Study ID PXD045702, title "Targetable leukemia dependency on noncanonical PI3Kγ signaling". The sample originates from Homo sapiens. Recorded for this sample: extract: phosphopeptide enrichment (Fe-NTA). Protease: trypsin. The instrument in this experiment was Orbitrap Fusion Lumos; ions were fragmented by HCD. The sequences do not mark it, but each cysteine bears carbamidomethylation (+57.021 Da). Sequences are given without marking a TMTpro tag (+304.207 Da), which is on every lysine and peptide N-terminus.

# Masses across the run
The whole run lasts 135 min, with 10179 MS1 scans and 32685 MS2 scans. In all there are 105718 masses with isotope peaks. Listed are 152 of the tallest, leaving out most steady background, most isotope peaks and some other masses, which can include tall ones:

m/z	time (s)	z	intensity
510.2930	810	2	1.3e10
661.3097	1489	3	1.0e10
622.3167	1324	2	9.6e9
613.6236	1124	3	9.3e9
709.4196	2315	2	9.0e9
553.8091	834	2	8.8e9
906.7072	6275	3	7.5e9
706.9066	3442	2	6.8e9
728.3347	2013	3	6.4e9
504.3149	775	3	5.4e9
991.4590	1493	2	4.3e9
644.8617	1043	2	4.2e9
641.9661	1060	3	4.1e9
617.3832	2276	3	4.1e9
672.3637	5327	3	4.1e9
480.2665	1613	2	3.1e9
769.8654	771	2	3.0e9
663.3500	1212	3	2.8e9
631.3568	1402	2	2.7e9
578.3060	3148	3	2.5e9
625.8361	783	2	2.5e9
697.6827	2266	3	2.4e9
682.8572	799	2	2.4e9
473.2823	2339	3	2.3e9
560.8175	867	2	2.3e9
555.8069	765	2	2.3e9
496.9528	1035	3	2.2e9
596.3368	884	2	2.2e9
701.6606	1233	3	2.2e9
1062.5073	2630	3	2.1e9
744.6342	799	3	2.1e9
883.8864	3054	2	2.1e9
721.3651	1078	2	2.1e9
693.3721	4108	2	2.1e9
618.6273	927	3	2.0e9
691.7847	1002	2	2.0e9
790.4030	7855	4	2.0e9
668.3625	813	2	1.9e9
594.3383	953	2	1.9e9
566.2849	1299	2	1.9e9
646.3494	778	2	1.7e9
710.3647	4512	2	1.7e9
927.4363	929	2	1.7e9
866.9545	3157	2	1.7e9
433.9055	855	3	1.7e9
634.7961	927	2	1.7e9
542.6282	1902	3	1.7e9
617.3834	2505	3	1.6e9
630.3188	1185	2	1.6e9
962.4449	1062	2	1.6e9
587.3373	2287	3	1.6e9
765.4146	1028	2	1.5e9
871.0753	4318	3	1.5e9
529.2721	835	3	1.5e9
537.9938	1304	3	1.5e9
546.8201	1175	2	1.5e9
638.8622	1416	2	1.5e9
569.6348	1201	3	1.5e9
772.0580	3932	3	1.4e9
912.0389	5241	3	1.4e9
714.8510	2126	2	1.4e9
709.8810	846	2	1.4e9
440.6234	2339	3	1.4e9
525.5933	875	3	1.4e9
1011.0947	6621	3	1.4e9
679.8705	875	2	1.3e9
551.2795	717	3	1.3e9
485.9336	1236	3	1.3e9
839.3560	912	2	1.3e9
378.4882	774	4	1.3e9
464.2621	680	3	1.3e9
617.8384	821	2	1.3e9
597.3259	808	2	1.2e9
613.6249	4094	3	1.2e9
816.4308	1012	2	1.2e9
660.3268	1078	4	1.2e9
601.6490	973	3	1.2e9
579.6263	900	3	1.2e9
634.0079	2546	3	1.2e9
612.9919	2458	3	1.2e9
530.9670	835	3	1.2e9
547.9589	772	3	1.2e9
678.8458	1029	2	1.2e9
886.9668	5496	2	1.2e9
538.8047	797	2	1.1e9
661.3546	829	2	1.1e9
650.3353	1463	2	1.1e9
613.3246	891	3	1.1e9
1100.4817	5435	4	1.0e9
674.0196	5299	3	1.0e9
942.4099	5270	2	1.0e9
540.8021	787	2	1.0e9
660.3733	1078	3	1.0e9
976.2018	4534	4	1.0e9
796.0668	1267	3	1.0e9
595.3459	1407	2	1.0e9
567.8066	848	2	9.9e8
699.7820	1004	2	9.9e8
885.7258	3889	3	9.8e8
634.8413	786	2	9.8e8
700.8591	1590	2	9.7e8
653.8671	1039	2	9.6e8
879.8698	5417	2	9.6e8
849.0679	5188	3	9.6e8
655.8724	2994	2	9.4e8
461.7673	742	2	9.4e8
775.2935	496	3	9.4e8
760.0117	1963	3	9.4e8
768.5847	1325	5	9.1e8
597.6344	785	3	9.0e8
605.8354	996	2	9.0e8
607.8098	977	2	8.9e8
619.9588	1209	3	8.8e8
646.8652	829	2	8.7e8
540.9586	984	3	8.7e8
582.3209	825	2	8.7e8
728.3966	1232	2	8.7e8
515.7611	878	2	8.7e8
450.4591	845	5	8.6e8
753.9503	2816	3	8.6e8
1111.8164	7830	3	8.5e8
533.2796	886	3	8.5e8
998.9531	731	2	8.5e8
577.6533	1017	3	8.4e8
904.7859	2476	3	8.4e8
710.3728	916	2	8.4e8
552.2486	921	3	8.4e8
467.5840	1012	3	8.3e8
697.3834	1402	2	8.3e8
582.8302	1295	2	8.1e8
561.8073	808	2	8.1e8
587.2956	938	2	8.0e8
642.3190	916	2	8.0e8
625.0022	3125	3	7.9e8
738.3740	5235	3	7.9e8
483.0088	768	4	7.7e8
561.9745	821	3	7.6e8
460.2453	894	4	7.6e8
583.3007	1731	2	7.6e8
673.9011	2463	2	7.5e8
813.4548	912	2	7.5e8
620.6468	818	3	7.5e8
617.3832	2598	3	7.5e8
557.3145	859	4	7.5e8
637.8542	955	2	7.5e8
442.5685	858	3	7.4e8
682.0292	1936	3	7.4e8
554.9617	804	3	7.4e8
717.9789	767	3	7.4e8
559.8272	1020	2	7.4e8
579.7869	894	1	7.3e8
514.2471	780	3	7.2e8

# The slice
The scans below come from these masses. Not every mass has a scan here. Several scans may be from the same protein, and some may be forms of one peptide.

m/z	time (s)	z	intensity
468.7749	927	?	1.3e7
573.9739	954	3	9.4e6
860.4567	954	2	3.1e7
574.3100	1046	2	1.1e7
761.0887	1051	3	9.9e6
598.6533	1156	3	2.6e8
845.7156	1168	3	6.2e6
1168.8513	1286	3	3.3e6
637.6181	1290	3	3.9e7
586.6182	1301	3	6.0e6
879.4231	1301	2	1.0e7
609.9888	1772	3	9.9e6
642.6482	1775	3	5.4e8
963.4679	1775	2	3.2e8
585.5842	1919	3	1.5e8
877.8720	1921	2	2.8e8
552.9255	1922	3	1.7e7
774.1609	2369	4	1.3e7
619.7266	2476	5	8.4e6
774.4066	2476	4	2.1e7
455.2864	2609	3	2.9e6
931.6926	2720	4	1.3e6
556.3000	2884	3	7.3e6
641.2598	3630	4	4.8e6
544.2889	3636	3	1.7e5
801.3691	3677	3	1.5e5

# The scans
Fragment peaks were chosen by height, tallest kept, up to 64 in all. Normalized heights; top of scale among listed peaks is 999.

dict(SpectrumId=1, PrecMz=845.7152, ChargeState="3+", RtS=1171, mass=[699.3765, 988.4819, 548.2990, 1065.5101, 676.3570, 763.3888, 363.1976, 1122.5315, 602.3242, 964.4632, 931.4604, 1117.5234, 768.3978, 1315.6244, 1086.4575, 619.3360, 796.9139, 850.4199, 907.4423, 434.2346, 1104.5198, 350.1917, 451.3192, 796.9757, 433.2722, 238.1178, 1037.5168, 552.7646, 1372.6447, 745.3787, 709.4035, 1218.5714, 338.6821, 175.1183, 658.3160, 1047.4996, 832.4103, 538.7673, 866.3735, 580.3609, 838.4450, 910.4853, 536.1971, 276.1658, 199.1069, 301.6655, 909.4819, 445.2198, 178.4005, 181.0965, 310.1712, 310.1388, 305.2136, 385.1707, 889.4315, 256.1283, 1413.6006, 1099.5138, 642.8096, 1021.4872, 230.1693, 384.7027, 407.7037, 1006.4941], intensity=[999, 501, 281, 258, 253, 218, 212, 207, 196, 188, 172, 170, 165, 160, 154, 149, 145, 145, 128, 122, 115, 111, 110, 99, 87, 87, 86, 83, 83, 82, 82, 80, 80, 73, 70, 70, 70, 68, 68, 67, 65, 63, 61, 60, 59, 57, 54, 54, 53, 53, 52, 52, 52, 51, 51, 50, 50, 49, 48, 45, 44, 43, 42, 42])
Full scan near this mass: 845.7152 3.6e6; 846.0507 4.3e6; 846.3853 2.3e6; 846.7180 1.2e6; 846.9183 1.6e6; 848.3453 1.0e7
Leading candidate: GADAGSSGGTGPTEGYS[Phospho]PPAASTR
Posterior probability: 99%
Source protein: Protein VCF1 (VCF1, Q969W3)
Annotated peaks:
699.3765: y7
988.4819: y10-H3PO4
548.2990: b3
1065.5101: b10
676.3570: b5
763.3888: b6
363.1976: y3
1122.5315: b11
602.3242: y6
964.4632: b9
931.4604: y9-H3PO4
1117.5234: y11-H3PO4
768.3978: y8-H3PO4
1315.6244: y13-H3PO4
1086.4575: y10
619.3360: b4
850.4199: b7
907.4423: b8
434.2346: y4
1104.5198: b11-H2O
350.1917: y7(2+)
433.2722: b2
238.1178: internal-TGP-H2O
1037.5168: a10
1372.6447: y14-H3PO4
745.3787: b6-H2O
1218.5714: y12-H3PO4
175.1183: y1
658.3160: y13-H3PO4(2+)
1047.4996: b10-H2O
832.4103: b7-H2O
866.3735: y8
276.1658: y2
199.1069: internal-PT
301.6655: y6(2+)
181.0965: internal-PT-H2O
305.2136: whole tag
385.1707: internal-GPTE
889.4315: b8-H2O
256.1283: internal-TGP
1413.6006: y13
384.7027: y8-H3PO4(2+)

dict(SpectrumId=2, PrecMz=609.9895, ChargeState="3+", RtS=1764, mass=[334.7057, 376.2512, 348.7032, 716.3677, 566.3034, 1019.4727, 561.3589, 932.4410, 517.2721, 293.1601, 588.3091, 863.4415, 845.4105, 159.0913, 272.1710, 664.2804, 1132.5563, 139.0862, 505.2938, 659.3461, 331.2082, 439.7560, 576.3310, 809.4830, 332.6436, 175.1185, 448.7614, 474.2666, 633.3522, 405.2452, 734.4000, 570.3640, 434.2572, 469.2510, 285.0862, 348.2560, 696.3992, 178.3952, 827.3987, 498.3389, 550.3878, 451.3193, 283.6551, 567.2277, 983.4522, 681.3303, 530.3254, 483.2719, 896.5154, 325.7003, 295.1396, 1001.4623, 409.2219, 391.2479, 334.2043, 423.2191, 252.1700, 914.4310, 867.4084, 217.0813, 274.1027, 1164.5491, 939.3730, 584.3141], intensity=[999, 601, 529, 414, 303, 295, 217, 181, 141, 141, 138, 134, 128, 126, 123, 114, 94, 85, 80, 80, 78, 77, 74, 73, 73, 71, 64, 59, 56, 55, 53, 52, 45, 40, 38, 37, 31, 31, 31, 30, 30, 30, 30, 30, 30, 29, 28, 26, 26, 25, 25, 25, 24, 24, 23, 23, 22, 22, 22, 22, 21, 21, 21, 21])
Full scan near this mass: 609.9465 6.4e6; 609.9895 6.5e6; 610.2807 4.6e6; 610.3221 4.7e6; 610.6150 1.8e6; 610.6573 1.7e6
Leading candidate: APGS[Dehydrated]PLSSEGAAGEGVR
Posterior probability: 90%
Source protein: CapZ-interacting protein (RCSD1, Q6JBY9)
Annotated peaks:
376.2512: b1
716.3677: y8
1019.4727: y11
932.4410: y10
517.2721: y5
588.3091: y6
845.4105: y9
1132.5563: y12
659.3461: y7
331.2082: y3
809.4830: b6
175.1185: y1
348.2560: a1
696.3992: b5
827.3987: y9-H2O
530.3254: b3
896.5154: b7
1001.4623: y11-H2O
914.4310: y10-H2O
274.1027: internal-SEG

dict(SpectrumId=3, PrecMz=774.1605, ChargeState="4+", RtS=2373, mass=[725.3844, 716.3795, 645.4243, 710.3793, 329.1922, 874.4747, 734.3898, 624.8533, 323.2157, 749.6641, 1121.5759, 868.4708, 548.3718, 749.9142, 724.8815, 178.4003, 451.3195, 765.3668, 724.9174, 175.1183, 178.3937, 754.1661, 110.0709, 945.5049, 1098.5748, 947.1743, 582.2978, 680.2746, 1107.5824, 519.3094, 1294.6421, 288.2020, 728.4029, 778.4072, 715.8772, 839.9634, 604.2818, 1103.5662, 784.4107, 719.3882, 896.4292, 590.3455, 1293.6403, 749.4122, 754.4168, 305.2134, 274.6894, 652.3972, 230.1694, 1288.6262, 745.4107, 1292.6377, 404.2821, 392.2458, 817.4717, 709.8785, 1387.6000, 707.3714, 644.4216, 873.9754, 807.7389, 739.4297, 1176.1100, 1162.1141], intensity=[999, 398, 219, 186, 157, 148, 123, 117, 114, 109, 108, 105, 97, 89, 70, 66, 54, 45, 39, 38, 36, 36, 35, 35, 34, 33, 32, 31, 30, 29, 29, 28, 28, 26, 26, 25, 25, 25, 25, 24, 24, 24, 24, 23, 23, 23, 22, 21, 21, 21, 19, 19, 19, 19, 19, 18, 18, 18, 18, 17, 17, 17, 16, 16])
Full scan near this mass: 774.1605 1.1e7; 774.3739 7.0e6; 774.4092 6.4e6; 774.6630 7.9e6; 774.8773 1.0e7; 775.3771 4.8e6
Leading candidate: VDLGQNGEEKS[Phospho]PPNASHPPK
Posterior probability: 90%
Source protein: CapZ-interacting protein (RCSD1, Q6JBY9)
Annotated peaks:
645.4243: y3
874.4747: b11-H3PO4(2+)
624.8533: y9(2+)
323.2157: y3(2+)
749.6641: p-H3PO4(4+)
548.3718: y2
749.9142: p-H3PO4(4+) 13C
451.3195: y1
110.0709: Imm-H
1107.5824: b16-H3PO4(2+)
519.3094: b2
839.9634: b10(2+)
604.2818: internal-PPNASH
305.2134: whole tag
274.6894: y2(2+)
404.2821: b1
817.4717: b5
1176.1100: b17-H3PO4(2+)

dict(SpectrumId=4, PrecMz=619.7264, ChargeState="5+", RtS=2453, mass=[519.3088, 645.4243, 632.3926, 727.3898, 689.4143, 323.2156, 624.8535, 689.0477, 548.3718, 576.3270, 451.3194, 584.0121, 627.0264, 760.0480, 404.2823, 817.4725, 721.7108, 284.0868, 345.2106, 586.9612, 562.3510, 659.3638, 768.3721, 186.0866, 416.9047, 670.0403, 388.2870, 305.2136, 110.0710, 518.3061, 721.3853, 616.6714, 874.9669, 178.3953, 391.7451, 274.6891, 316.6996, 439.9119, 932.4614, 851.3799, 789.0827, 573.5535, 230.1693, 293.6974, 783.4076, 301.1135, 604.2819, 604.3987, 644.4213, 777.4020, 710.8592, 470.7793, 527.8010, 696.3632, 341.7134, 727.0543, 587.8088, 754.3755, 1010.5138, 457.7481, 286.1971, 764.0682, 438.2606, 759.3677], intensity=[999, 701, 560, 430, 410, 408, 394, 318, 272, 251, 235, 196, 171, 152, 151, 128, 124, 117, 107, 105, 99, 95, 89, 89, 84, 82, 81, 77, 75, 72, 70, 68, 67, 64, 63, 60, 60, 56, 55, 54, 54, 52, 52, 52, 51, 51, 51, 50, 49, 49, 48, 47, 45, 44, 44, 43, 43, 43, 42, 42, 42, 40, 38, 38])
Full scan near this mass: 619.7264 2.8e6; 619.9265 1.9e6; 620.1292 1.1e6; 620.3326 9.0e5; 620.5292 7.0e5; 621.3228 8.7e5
Compared with scan 3, the neutral mass is about 0.98 Da heavier. Shared peaks include scan 3's b2, b5, y1, y2, y2(2+), y3, y3(2+) and y9(2+).
Leading candidate: VDLGQN[Deamidated]GEEKS[Phospho]PPNASHPPK
Posterior probability: 90%
Source protein: CapZ-interacting protein (RCSD1, Q6JBY9)
Annotated peaks:
519.3088: b2
645.4243: y3
632.3926: b3
689.4143: b4
323.2156: y3(2+)
624.8535: y9(2+)
548.3718: y2
576.3270: y8(2+)
451.3194: y1
760.0480: y15(3+)
404.2823: b1
817.4725: b5
721.7108: y14(3+)
562.3510: internal-EK
659.3638: y10-H3PO4(2+)
186.0866: internal-GQ
416.9047: y9(3+)
305.2136: whole tag
110.0710: Imm-H
616.6714: y11(3+)
874.9669: b11-H3PO4(2+)
391.7451: y4(2+)
274.6891: y2(2+)
301.1135: internal-GQN[Deamidated]
604.2819: internal-PPNASH
604.3987: a3
470.7793: y6(2+)
527.8010: y7(2+)

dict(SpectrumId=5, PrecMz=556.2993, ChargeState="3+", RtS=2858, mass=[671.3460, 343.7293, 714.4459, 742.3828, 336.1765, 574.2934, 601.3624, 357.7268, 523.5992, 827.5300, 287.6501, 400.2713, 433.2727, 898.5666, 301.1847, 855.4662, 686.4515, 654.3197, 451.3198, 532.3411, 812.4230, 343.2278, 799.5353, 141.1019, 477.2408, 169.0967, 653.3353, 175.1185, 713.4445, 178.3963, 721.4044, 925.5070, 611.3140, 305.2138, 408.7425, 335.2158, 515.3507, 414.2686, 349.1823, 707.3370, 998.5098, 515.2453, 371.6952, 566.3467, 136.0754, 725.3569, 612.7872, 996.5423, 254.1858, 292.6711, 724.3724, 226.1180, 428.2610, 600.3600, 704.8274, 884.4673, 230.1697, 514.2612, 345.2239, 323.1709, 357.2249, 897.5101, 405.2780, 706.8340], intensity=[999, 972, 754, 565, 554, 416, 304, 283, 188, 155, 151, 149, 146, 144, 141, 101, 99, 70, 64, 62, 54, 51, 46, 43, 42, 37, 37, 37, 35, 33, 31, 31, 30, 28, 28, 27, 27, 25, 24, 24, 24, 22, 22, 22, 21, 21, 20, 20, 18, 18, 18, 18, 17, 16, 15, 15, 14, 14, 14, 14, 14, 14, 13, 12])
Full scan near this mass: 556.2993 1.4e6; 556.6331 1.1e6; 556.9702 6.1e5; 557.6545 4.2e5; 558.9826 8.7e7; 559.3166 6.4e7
Leading candidate: QVS[Phospho]LIAPPQSSR
Posterior probability: 99%
Source protein: Isoform 6 of Zinc finger protein 64 (ZFP64, Q9NTW7-4) (or a close relative)
Annotated peaks:
671.3460: y6
714.4459: b4-H3PO4
742.3828: y7
336.1765: y6(2+)
574.2934: y5
601.3624: b3-H3PO4
827.5300: b5-H3PO4
287.6501: y5(2+)
433.2727: b1
898.5666: b6-H3PO4
855.4662: y8
654.3197: y6-NH3
532.3411: b2
812.4230: b4
141.1019: internal-AP-CO
477.2408: y4
169.0967: internal-AP
653.3353: y6-H2O
175.1185: y1
925.5070: b5
305.2138: whole tag
349.1823: y3
371.6952: y7(2+)
725.3569: y7-NH3
996.5423: b6
724.3724: y7-H2O
226.1180: internal-PQ
323.1709: internal-PPQ
897.5101: a5
405.2780: a1

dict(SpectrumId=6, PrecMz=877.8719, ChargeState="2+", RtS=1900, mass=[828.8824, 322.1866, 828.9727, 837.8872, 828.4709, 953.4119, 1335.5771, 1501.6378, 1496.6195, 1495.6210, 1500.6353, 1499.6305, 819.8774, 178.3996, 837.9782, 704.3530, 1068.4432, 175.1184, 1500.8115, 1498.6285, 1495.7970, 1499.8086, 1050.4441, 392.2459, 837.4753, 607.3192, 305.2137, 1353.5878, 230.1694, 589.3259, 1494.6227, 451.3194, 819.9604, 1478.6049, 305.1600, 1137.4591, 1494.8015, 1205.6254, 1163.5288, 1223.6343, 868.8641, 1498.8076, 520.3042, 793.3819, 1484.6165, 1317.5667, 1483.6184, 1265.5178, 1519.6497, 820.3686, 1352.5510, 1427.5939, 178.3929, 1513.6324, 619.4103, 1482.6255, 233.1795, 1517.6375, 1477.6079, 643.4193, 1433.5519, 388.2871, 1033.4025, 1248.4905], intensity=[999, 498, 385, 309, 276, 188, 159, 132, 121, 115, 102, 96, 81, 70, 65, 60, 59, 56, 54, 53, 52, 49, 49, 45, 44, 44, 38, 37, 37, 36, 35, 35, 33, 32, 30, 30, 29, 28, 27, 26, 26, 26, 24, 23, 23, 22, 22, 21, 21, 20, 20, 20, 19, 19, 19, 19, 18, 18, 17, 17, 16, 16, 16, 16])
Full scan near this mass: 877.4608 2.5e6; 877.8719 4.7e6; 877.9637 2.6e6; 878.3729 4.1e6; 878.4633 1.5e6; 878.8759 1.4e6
Leading candidate: SQS[Phospho]DCGELGDFR
Posterior probability: 99%
Source protein: CapZ-interacting protein (RCSD1, Q6JBY9)
Annotated peaks:
828.8824: p-H3PO4(2+)
322.1866: y2
953.4119: y8
1335.5771: b10-H3PO4
704.3530: b4-H3PO4
1068.4432: y9
175.1184: y1
1050.4441: b7-H3PO4
392.2459: b1
607.3192: y5
305.2137: whole tag
589.3259: b3-H3PO4
305.1600: y2-NH3
1137.4591: y10-H3PO4
1163.5288: b8-H3PO4
868.8641: p-H2O(2+)
520.3042: b2
793.3819: y7
1265.5178: y11-H3PO4
1433.5519: b10

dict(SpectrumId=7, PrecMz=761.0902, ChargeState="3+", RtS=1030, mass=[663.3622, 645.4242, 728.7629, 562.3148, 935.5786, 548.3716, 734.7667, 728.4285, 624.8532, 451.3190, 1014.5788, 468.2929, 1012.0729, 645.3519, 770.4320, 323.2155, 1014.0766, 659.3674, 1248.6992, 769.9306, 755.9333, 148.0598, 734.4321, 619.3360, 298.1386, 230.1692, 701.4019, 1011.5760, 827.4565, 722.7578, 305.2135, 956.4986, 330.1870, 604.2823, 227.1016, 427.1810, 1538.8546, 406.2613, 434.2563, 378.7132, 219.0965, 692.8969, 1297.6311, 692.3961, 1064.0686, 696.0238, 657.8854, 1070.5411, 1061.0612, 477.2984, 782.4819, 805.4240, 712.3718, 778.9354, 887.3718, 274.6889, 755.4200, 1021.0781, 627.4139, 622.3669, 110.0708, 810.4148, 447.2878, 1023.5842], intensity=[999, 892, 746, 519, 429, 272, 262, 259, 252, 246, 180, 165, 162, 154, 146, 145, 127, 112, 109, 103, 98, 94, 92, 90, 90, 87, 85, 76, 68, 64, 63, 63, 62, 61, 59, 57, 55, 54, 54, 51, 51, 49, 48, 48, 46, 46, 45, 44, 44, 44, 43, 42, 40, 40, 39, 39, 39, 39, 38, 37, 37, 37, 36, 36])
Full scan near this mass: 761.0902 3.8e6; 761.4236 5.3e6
Relative to scan 3, the neutral mass is about 812.36 Da lighter. Shared peaks include scan 3's y1, y2, y2(2+), y3, y3(2+) and y9(2+).
Leading candidate: EKS[Phospho]PPNASHPPK
Posterior probability: 99%
Source protein: CapZ-interacting protein (RCSD1, Q6JBY9)
Annotated peaks:
645.4242: y3
935.5786: b3-H3PO4
548.3716: y2
728.4285: p-H3PO4(3+)
624.8532: y9(2+)
451.3190: y1
468.2929: b3-H3PO4(2+)
770.4320: b9-H3PO4(2+) 13C
323.2155: y3(2+)
659.3674: y10-H3PO4(2+)
1248.6992: y9
769.9306: b9-H3PO4(2+)
701.4019: b8-H3PO4(2+)
305.2135: whole tag
604.2823: internal-PPNASH
1538.8546: b9-H3PO4
406.2613: a1
434.2563: b1
657.8854: b7-H3PO4(2+)
782.4819: y4
274.6889: y2(2+)
627.4139: y3-H2O
622.3669: b6-H3PO4(2+)
110.0708: Imm-H

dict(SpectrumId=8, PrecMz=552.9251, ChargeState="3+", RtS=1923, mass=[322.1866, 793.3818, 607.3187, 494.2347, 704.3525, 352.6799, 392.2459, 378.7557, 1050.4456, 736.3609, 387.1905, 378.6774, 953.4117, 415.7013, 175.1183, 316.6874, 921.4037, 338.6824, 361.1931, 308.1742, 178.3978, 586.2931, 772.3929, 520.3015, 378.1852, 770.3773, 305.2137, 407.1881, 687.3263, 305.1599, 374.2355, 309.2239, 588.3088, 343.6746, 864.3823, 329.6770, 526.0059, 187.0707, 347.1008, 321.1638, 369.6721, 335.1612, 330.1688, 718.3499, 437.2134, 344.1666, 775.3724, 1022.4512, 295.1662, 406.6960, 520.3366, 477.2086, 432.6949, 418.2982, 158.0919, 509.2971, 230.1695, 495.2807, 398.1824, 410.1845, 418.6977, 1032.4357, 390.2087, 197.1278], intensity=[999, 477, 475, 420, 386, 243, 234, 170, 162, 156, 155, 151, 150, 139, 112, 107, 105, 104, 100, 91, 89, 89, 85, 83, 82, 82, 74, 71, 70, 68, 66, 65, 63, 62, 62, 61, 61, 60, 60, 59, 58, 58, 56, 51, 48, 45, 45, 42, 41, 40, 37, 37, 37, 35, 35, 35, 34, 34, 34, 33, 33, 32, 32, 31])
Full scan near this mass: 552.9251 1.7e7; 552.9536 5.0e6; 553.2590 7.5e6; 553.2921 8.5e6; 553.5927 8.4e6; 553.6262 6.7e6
Compared with scan 6, the neutral mass is about 97.98 Da lighter. Recurring here: scan 6's b1, b2, y1, y2, y5, y7 and y8.
Leading candidate: SQS[Dehydrated]DCGELGDFR
Posterior probability: 90%
Source protein: CapZ-interacting protein (RCSD1, Q6JBY9)
Annotated peaks:
322.1866: y2
793.3818: y7
607.3187: y5
494.2347: y4
704.3525: b4
392.2459: b1
1050.4456: b7
736.3609: y6
953.4117: y8
175.1183: y1
921.4037: b6
520.3015: b2
305.2137: whole tag
687.3263: b4-NH3
305.1599: y2-NH3
864.3823: b5
187.0707: internal-GE
347.1008: internal-CGE
718.3499: y6-H2O
437.2134: y3
775.3724: y7-H2O
1022.4512: a7
477.2086: y8(2+)
158.0919: y1-NH3
1032.4357: b7-H2O

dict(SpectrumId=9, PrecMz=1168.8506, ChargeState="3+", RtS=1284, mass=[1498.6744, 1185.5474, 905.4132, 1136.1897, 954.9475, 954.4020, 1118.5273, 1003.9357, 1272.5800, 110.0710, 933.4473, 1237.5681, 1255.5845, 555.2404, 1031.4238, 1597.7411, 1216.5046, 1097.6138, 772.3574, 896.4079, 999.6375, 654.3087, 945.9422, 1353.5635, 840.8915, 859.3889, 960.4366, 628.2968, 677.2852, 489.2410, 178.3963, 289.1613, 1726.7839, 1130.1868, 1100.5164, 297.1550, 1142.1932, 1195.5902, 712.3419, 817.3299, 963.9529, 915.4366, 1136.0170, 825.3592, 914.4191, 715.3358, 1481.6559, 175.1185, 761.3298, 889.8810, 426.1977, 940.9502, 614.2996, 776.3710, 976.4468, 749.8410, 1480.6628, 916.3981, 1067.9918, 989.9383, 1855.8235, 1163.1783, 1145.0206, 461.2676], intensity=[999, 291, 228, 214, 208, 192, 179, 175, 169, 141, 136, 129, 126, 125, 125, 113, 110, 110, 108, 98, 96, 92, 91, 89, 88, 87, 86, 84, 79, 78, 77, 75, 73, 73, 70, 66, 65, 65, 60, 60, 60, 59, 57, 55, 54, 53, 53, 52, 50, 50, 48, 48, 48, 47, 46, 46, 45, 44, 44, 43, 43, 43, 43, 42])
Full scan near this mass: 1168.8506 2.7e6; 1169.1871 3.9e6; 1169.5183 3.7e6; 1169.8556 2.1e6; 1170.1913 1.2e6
Leading candidate: S[Phospho]SEEVDGQHPAQEEVPESPQTSGPEAENR
Posterior probability: 60%
Next best: SS[Phospho]EEVDGQHPAQEEVPESPQTSGPEAENR - 35%
The peaks do not settle the modification site.
Source protein: CapZ-interacting protein (RCSD1, Q6JBY9)
Annotated peaks (first sequence):
1498.6744: y14
1185.5474: y11
905.4132: b14-H3PO4(2+)
1136.1897: p-H3PO4(3+)
954.9475: b15-H3PO4(2+)
954.4020: b14(2+)
1118.5273: b8-H3PO4
1003.9357: b15(2+)
1272.5800: y12
110.0710: Imm-H
933.4473: b6-H3PO4
1237.5681: y23(2+)
1255.5845: b9-H3PO4
555.2404: internal-PAQEE
1031.4238: b6
1597.7411: y15
1216.5046: b8
772.3574: y7
654.3087: internal-PAQEEV
1353.5635: b9
840.8915: b13-H3PO4(2+)
859.3889: y8
960.4366: y9
628.2968: b9-H3PO4(2+)
677.2852: b9(2+)
489.2410: y4
289.1613: y2
1726.7839: y16
297.1550: internal-PAQ
712.3419: b11-H3PO4(2+)
817.3299: b4
1136.0170: y21-H2O(2+)
825.3592: b12(2+)
715.3358: y6
1481.6559: y14-NH3
175.1185: y1
761.3298: b11(2+)
889.8810: b13(2+)
426.1977: internal-PAQE
776.3710: b12-H3PO4(2+)
749.8410: y14(2+)
1480.6628: y14-H2O
916.3981: b5
1067.9918: b17-H3PO4(2+)
1855.8235: y17
1163.1783: p-NH3(3+)
1145.0206: y21(2+)
461.2676: b2-H3PO4

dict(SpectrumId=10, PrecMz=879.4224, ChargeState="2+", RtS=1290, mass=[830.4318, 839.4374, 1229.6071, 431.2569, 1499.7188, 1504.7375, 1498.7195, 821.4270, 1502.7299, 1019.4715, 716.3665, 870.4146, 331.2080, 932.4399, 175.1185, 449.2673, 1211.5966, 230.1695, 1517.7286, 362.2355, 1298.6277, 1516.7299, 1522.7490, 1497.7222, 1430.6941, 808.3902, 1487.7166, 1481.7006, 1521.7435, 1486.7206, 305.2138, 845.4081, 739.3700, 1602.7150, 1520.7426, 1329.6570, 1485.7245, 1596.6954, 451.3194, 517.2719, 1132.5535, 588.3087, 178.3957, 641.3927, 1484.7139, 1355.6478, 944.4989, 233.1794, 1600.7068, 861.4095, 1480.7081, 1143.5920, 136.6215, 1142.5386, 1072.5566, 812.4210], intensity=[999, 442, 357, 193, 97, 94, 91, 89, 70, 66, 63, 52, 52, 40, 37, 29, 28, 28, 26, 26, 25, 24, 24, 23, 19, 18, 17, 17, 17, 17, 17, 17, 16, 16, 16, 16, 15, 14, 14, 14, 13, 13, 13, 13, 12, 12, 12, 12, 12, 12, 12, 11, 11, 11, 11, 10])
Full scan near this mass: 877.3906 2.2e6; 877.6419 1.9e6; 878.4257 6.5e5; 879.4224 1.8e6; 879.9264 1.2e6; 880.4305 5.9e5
Compared with scan 2, the neutral mass is about 70.12 Da lighter. Recurring here: scan 2's y3, y5, y6, y8, y9, y10, y11 and y12. Moved by the same mass: scan 2's b6 to 739.3700 (b4 here).
Leading candidate: GS[Phospho]PLSSEGAAGEGVR
Posterior probability: 99%
Source protein: CapZ-interacting protein (RCSD1, Q6JBY9)
Annotated peaks:
830.4318: p-H3PO4(2+)
1229.6071: y13
431.2569: b2-H3PO4
1019.4715: y11
716.3665: y8
870.4146: p-H2O(2+)
331.2080: y3
932.4399: y10
175.1185: y1
1211.5966: y13-H2O
362.2355: b1
1298.6277: y14-H3PO4
808.3902: b5-H2O
305.2138: whole tag
845.4081: y9
739.3700: b4
1329.6570: b12-H3PO4
517.2719: y5
1132.5535: y12
588.3087: y6
641.3927: b4-H3PO4
944.4989: b7-H3PO4
1143.5920: b10-H3PO4
1072.5566: b9-H3PO4

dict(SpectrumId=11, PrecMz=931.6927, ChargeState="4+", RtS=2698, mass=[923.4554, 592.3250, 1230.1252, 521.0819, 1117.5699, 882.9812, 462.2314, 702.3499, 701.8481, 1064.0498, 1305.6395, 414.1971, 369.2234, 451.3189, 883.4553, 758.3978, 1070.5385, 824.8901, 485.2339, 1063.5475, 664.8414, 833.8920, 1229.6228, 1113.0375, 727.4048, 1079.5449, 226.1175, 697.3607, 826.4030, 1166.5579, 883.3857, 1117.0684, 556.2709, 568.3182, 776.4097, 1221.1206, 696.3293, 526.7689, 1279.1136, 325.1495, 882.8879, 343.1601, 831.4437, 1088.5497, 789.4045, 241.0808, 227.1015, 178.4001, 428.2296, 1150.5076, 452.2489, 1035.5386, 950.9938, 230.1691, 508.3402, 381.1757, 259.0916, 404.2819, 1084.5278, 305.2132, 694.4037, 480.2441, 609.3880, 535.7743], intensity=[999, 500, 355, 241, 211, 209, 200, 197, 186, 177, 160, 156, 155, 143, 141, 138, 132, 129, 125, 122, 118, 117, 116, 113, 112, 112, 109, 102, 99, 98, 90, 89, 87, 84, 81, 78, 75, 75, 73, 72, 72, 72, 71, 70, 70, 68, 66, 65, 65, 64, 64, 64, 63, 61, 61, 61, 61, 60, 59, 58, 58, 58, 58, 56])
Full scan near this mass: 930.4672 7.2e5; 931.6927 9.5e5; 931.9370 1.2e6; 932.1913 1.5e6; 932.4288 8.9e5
Leading candidate: GTEPS[Phospho]PGGTPQPSRPVS[Phospho]PAGPPEGVPEEAQPPR
Posterior probability: 50%
Next best: GTEPSPGGT[Phospho]PQPSRPVS[Phospho]PAGPPEGVPEEAQPPR - 20%; GTEPS[Phospho]PGGTPQPS[Phospho]RPVSPAGPPEGVPEEAQPPR - 15%; GTEPSPGGT[Phospho]PQPS[Phospho]RPVSPAGPPEGVPEEAQPPR - 5%
The peaks do not settle the modification site.
Source protein: B-cell CLL/lymphoma 7 protein family member C (BCL7C, Q8WUZ0)
Annotated peaks (first sequence):
923.4554: y8
592.3250: b3
1117.5699: y22-H3PO4(2+) 13C
462.2314: y8(2+)
702.3499: y13(2+) 13C
701.8481: y13(2+)
1305.6395: y12
369.2234: y3
758.3978: b5-H3PO4
1070.5385: b9-H3PO4
1229.6228: y24-H3PO4(2+)
1079.5449: y10
226.1175: internal-PAG
697.3607: y6
826.4030: y7
1117.0684: y22-H3PO4(2+)
568.3182: y5
1150.5076: b9-H2O
381.1757: internal-GPPE
305.2132: whole tag
480.2441: internal-PPEGV

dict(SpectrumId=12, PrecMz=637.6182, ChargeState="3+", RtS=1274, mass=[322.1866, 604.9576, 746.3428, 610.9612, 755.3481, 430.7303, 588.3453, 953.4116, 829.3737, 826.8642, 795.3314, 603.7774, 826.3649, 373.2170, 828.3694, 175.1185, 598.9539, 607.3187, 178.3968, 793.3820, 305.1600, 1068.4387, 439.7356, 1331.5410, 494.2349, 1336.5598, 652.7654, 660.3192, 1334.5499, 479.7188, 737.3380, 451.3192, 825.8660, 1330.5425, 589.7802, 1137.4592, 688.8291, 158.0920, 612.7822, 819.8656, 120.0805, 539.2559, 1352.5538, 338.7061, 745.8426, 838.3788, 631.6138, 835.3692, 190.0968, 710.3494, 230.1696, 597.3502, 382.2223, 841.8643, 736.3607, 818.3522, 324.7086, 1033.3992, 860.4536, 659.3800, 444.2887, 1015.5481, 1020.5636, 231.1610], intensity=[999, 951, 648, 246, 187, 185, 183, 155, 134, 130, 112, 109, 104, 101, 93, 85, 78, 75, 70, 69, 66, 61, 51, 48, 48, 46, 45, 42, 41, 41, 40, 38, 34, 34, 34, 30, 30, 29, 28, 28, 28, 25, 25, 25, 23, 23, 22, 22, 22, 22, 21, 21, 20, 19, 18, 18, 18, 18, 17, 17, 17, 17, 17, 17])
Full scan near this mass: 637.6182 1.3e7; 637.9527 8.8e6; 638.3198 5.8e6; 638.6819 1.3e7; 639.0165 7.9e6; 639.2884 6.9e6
Against scan 6, the neutral mass is about 156.10 Da heavier. Shared peaks include scan 6's y1, y2, y5, y7, y8 and y9.
Leading candidate: RSQS[Phospho]DCGELGDFR
Posterior probability: 99%
Source protein: CapZ-interacting protein (RCSD1, Q6JBY9)
Annotated peaks:
322.1866: y2
604.9576: p-H3PO4(3+)
746.3428: b11-H3PO4(2+)
430.7303: b5-H3PO4(2+)
953.4116: y8
795.3314: b11(2+)
603.7774: b8-H3PO4(2+)
373.2170: b4-H3PO4(2+)
175.1185: y1
607.3187: y5
793.3820: y7
305.1600: y2-NH3
1068.4387: y9
494.2349: y4
652.7654: b8(2+)
660.3192: b9-H3PO4(2+)
479.7188: b5(2+)
1137.4592: y10-H3PO4
688.8291: b10-H3PO4(2+)
158.0920: y1-NH3
120.0805: Imm-F
539.2559: b7-H3PO4(2+)
1352.5538: y12-H3PO4
338.7061: b3(2+)
631.6138: p-H2O(3+)
736.3607: y6
860.4536: b5-H3PO4
659.3800: b3-NH3
231.1610: b1(2+)

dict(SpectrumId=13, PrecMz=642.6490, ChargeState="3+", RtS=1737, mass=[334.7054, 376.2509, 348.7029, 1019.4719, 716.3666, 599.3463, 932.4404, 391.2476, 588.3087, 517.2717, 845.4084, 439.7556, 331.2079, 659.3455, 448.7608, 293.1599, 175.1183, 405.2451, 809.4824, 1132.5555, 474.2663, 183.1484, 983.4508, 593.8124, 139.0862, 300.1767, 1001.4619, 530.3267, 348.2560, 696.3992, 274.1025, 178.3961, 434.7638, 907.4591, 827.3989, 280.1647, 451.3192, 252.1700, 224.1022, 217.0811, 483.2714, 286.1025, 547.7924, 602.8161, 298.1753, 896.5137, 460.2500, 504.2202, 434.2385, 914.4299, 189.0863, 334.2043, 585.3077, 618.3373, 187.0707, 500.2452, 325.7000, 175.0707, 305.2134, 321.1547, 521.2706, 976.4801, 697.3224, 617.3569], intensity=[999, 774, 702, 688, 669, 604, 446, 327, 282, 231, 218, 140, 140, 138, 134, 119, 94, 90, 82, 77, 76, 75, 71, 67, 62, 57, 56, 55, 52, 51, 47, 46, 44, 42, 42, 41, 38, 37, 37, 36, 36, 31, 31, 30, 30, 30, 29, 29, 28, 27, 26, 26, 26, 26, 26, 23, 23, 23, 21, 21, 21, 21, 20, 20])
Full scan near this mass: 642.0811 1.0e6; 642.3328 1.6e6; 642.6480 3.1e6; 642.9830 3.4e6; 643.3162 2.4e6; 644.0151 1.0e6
Against scan 10, this peptide measures about 168.09 Da heavier. Recurring here: scan 10's y3, y5, y6, y8, y9, y10, y11 and y12. Shifted by that mass: scan 10's b1 to 530.3267 (b3 here), b4 to 907.4591 (b6 here).
Leading candidate: APGS[Phospho]PLSSEGAAGEGVR
Posterior probability: 99%
Source protein: CapZ-interacting protein (RCSD1, Q6JBY9)
Annotated peaks:
376.2509: b1
1019.4719: y11
716.3666: y8
599.3463: b4-H3PO4
932.4404: y10
588.3087: y6
517.2717: y5
845.4084: y9
331.2079: y3
659.3455: y7
175.1183: y1
809.4824: b6-H3PO4
1132.5555: y12
1001.4619: y11-H2O
530.3267: b3
348.2560: a1
696.3992: b5-H3PO4
274.1025: internal-SEG
907.4591: b6
827.3989: y9-H2O
280.1647: internal-PLS-H2O
217.0811: internal-SE
298.1753: internal-PLS
896.5137: b7-H3PO4
460.2500: y4
914.4299: y10-H2O
189.0863: internal-SE-CO
187.0707: internal-EG
500.2452: y5-NH3
175.0707: internal-SS
305.2134: whole tag
976.4801: b7-H2O
697.3224: b4

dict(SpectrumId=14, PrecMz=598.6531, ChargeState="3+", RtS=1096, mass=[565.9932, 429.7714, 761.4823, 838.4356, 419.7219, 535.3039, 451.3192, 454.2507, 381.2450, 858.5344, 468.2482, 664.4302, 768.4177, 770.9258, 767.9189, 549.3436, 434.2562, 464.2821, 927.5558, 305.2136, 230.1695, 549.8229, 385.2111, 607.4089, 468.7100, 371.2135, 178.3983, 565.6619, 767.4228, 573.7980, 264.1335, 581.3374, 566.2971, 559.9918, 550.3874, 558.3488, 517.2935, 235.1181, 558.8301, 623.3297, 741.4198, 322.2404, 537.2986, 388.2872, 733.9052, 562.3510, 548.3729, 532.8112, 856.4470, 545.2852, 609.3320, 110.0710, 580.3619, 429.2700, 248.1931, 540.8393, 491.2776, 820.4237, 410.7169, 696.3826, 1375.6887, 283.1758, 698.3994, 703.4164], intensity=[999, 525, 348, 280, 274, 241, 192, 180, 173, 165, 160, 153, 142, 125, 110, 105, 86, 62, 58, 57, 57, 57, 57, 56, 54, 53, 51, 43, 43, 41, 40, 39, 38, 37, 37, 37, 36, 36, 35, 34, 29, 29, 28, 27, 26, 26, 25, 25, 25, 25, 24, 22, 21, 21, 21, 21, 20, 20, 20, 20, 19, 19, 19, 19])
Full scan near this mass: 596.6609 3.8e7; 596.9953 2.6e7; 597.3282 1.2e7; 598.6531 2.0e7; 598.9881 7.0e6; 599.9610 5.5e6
Leading candidate: ETPHS[Phospho]PPGGVK
Posterior probability: 99%
Source protein: CapZ-interacting protein (RCSD1, Q6JBY9)
Annotated peaks:
565.9932: p-H3PO4(3+)
429.7714: y6(2+)
761.4823: y5
838.4356: b5-H3PO4
419.7219: b5-H3PO4(2+)
535.3039: b2
451.3192: y1
381.2450: y5(2+)
858.5344: y6
468.2482: b6-H3PO4(2+)
664.4302: y4
434.2562: b1
464.2821: y7-H3PO4(2+)
927.5558: y7-H3PO4
305.2136: whole tag
385.2111: b4(2+)
607.4089: y3
468.7100: b5(2+)
573.7980: b9-H3PO4(2+)
581.3374: y9-H3PO4(2+)
550.3874: y2
517.2935: b2-H2O
235.1181: internal-PH
623.3297: b10-H3PO4(2+)
532.8112: y8-H3PO4(2+)
545.2852: b8-H3PO4(2+)
110.0710: Imm-H

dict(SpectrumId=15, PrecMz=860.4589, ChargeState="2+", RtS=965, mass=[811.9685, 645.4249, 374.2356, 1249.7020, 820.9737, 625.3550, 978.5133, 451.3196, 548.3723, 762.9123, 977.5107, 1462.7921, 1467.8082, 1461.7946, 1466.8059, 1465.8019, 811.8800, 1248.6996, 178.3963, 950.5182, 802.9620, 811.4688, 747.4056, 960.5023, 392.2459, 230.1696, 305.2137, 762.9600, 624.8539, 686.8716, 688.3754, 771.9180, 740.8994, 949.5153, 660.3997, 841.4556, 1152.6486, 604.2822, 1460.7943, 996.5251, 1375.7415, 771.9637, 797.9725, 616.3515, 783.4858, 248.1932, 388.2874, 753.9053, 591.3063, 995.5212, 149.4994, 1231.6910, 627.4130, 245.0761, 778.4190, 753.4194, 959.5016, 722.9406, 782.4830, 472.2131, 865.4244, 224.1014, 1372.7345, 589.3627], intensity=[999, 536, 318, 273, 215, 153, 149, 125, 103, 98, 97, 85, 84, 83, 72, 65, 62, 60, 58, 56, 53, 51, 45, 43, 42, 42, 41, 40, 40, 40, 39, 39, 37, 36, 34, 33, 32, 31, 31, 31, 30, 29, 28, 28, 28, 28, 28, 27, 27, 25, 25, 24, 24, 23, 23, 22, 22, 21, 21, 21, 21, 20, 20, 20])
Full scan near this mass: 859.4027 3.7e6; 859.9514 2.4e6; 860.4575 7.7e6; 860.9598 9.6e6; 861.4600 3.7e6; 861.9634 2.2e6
Against scan 7, this peptide measures about 561.35 Da lighter. The peaks in common include scan 7's y1, y2, y3, y4, y9 and y9(2+).
Leading candidate: S[Phospho]PPNASHPPK
Posterior probability: 99%
Source protein: CapZ-interacting protein (RCSD1, Q6JBY9)
Annotated peaks:
645.4249: y3
451.3196: y1
548.3723: y2
977.5107: b7-H3PO4
1248.6996: y9
811.4688: p-H3PO4(2+)
305.2137: whole tag
624.8539: y9(2+)
604.2822: internal-PPNASH
627.4130: y3-H2O
753.4194: b5-H3PO4
782.4830: y4
472.2131: b1

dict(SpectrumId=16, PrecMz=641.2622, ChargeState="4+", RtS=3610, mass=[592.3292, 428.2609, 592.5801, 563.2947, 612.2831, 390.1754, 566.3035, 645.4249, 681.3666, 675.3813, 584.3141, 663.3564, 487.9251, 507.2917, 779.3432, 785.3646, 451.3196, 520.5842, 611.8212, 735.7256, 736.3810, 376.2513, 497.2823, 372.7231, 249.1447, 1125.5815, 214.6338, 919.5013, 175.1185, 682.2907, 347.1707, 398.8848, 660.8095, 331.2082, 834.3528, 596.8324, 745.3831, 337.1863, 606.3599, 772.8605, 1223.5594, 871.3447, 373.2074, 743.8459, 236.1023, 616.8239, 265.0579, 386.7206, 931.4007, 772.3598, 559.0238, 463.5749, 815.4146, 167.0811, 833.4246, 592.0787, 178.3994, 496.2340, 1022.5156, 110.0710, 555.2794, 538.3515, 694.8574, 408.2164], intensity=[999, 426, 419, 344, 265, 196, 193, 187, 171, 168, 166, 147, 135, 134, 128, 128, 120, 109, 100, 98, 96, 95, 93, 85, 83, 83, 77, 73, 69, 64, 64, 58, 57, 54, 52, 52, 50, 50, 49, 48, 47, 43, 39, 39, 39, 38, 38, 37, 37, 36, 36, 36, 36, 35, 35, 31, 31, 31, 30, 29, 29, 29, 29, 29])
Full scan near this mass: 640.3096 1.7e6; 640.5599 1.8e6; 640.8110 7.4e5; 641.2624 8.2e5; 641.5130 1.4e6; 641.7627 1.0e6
Leading candidate: AMVS[Phospho]PFHS[Phospho]PPST[Phospho]PSS[Phospho]PGVR
Posterior probability: 70%
Next best: AMVS[Phospho]PFHS[Phospho]PPS[Phospho]TPSS[Phospho]PGVR - 30%
The peaks do not settle the modification site.
Source protein: CapZ-interacting protein (RCSD1, Q6JBY9)
Annotated peaks (first sequence):
428.2609: y4
612.2831: b8-H3PO4(2+)
390.1754: y7(2+)
681.3666: y7-H3PO4
675.3813: b4-H3PO4
584.3141: y6-H3PO4
507.2917: b2
779.3432: y7
376.2513: b1
497.2823: y5-H3PO4
249.1447: y5-H3PO4(2+)
214.6338: y4(2+)
919.5013: b6-H3PO4
175.1185: y1
682.2907: y6
660.8095: b9-H3PO4(2+)
331.2082: y3
606.3599: b3
1223.5594: b8-H3PO4
110.0710: Imm-H

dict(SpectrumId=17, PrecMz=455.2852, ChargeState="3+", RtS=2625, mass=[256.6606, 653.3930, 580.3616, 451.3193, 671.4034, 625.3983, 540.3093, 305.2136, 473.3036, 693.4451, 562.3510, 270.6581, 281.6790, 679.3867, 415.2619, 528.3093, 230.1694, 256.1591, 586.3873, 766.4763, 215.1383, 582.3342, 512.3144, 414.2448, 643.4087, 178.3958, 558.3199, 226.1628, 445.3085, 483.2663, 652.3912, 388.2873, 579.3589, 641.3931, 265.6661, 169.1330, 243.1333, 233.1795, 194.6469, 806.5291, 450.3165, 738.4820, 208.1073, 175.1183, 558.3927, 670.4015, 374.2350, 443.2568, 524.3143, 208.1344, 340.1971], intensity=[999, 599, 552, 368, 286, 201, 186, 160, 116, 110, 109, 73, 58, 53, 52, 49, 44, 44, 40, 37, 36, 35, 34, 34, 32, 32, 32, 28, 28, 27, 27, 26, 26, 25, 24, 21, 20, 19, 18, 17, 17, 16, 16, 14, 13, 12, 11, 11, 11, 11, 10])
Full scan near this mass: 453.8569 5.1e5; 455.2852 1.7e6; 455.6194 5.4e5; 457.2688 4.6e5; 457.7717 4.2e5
Leading candidate: S[Dehydrated]SPLIEK
Posterior probability: 65%
Next best: SS[Dehydrated]PLIEK - 25%
The peaks do not settle the modification site.
Source protein: CapZ-interacting protein (RCSD1, Q6JBY9) (or a close relative)
Annotated peaks (first sequence):
653.3930: b4-H2O
580.3616: y2
451.3193: y1
671.4034: b4
540.3093: b3-H2O
305.2136: whole tag
693.4451: y3
562.3510: y2-H2O
281.6790: y2-H2O(2+)
766.4763: b5-H2O
215.1383: internal-IE-CO
643.4087: a4
558.3199: b3
226.1628: y1(2+)
243.1333: internal-IE
806.5291: y4
374.2350: b1
443.2568: b2-H2O

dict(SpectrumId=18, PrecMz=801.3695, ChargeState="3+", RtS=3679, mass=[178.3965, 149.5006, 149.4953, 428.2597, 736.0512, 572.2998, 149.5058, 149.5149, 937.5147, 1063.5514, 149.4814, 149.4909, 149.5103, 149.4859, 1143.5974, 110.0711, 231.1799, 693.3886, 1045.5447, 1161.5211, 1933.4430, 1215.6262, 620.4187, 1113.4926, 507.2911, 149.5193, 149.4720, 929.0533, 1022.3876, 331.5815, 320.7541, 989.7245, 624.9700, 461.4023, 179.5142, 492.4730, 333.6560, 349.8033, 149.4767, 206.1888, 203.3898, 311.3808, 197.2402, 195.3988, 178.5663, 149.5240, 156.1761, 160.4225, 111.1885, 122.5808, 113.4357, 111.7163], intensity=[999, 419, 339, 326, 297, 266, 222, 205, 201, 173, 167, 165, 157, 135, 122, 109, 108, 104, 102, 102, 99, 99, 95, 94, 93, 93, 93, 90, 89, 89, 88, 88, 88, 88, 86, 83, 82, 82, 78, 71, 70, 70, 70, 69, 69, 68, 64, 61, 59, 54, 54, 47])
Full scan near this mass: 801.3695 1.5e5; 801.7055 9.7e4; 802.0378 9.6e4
Leading candidate: AMVSPFHS[Phospho]PPSTPSS[Phospho]PGVR
Posterior probability: 50%
Next best: AMVSPFHS[Phospho]PPST[Phospho]PSSPGVR - 15%; AMVSPFHS[Phospho]PPSTPS[Phospho]SPGVR - 10%; AMVSPFHS[Phospho]PPS[Phospho]TPSSPGVR - 10%
The peaks do not settle the modification site.
Source protein: CapZ-interacting protein (RCSD1, Q6JBY9)
Annotated peaks (first sequence):
428.2597: y4
572.2998: b8-H3PO4(2+)
937.5147: b6
1063.5514: y11-H3PO4
1143.5974: b8-H3PO4
110.0711: Imm-H
693.3886: b4
1161.5211: y11
507.2911: b2

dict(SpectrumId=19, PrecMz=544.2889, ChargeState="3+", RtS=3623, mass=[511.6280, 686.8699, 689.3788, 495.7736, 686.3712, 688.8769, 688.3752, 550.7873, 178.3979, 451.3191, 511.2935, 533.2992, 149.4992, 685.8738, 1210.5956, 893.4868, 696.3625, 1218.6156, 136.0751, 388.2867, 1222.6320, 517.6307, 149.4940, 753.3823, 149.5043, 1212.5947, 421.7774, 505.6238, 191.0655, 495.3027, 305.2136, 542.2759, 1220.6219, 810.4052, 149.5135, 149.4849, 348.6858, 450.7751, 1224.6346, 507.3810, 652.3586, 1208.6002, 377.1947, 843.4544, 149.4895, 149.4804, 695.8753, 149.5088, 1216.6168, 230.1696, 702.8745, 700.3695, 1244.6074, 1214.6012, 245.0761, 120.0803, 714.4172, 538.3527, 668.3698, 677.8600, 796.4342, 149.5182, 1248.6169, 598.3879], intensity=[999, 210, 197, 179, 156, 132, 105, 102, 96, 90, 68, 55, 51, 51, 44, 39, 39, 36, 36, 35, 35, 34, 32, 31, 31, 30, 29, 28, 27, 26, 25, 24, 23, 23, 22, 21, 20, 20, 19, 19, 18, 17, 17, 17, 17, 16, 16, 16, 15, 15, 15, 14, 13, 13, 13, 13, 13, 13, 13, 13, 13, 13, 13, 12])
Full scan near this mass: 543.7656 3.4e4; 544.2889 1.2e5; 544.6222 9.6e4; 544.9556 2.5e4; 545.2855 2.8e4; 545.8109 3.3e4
Leading candidate: no peptide assigned

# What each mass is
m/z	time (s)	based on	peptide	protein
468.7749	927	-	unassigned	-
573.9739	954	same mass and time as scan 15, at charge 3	S[Phospho]PPNASHPPK	RCSD1
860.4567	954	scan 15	S[Phospho]PPNASHPPK	RCSD1
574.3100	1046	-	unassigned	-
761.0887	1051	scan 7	EKS[Phospho]PPNASHPPK	RCSD1
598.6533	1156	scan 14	ETPHS[Phospho]PPGGVK	RCSD1
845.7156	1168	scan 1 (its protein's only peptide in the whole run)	GADAGSSGGTGPTEGYS[Phospho]PPAASTR	VCF1 (rests on one peptide)
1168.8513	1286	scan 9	S[Phospho]SEEVDGQHPAQEEVPESPQTSGPEAENR (site uncertain)	RCSD1
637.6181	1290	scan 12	RSQS[Phospho]DCGELGDFR	RCSD1
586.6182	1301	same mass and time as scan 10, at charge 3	GS[Phospho]PLSSEGAAGEGVR	RCSD1
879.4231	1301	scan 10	GS[Phospho]PLSSEGAAGEGVR	RCSD1
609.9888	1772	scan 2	APGS[Dehydrated]PLSSEGAAGEGVR	RCSD1
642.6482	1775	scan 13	APGS[Phospho]PLSSEGAAGEGVR	RCSD1
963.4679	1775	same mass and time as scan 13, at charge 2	APGS[Phospho]PLSSEGAAGEGVR	RCSD1
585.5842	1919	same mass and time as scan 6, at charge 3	SQS[Phospho]DCGELGDFR	RCSD1
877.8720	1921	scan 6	SQS[Phospho]DCGELGDFR	RCSD1
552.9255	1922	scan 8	SQS[Dehydrated]DCGELGDFR	RCSD1
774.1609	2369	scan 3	VDLGQNGEEKS[Phospho]PPNASHPPK	RCSD1
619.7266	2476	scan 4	VDLGQN[Deamidated]GEEKS[Phospho]PPNASHPPK	RCSD1
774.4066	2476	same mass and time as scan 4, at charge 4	VDLGQN[Deamidated]GEEKS[Phospho]PPNASHPPK	RCSD1
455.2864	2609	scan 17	S[Dehydrated]SPLIEK (site uncertain)	RCSD1 (or a close relative)
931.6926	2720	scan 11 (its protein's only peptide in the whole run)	GTEPS[Phospho]PGGTPQPSRPVS[Phospho]PAGPPEGVPEEAQPPR (site uncertain)	BCL7C (rests on one peptide)
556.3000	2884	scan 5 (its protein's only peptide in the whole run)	QVS[Phospho]LIAPPQSSR	ZFP64 (or a close relative) (rests on one peptide)
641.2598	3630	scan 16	AMVS[Phospho]PFHS[Phospho]PPST[Phospho]PSS[Phospho]PGVR (site uncertain)	RCSD1
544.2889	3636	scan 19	unassigned	-
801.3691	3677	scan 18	AMVSPFHS[Phospho]PPSTPSS[Phospho]PGVR (site uncertain)	RCSD1

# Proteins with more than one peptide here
- Scans 2, 3, 4, 6, 7, 8, 9, 10, 12, 13, 14, 15, 16, 17 and 18: 11 peptides of CapZ-interacting protein (RCSD1, Q6JBY9). These scans cover residues 58-77, 82-88, 113-131, 176-188, 213-229, 267-295 and 347-357 of its 416 residues. 1 of the peptides could also come from a close relative.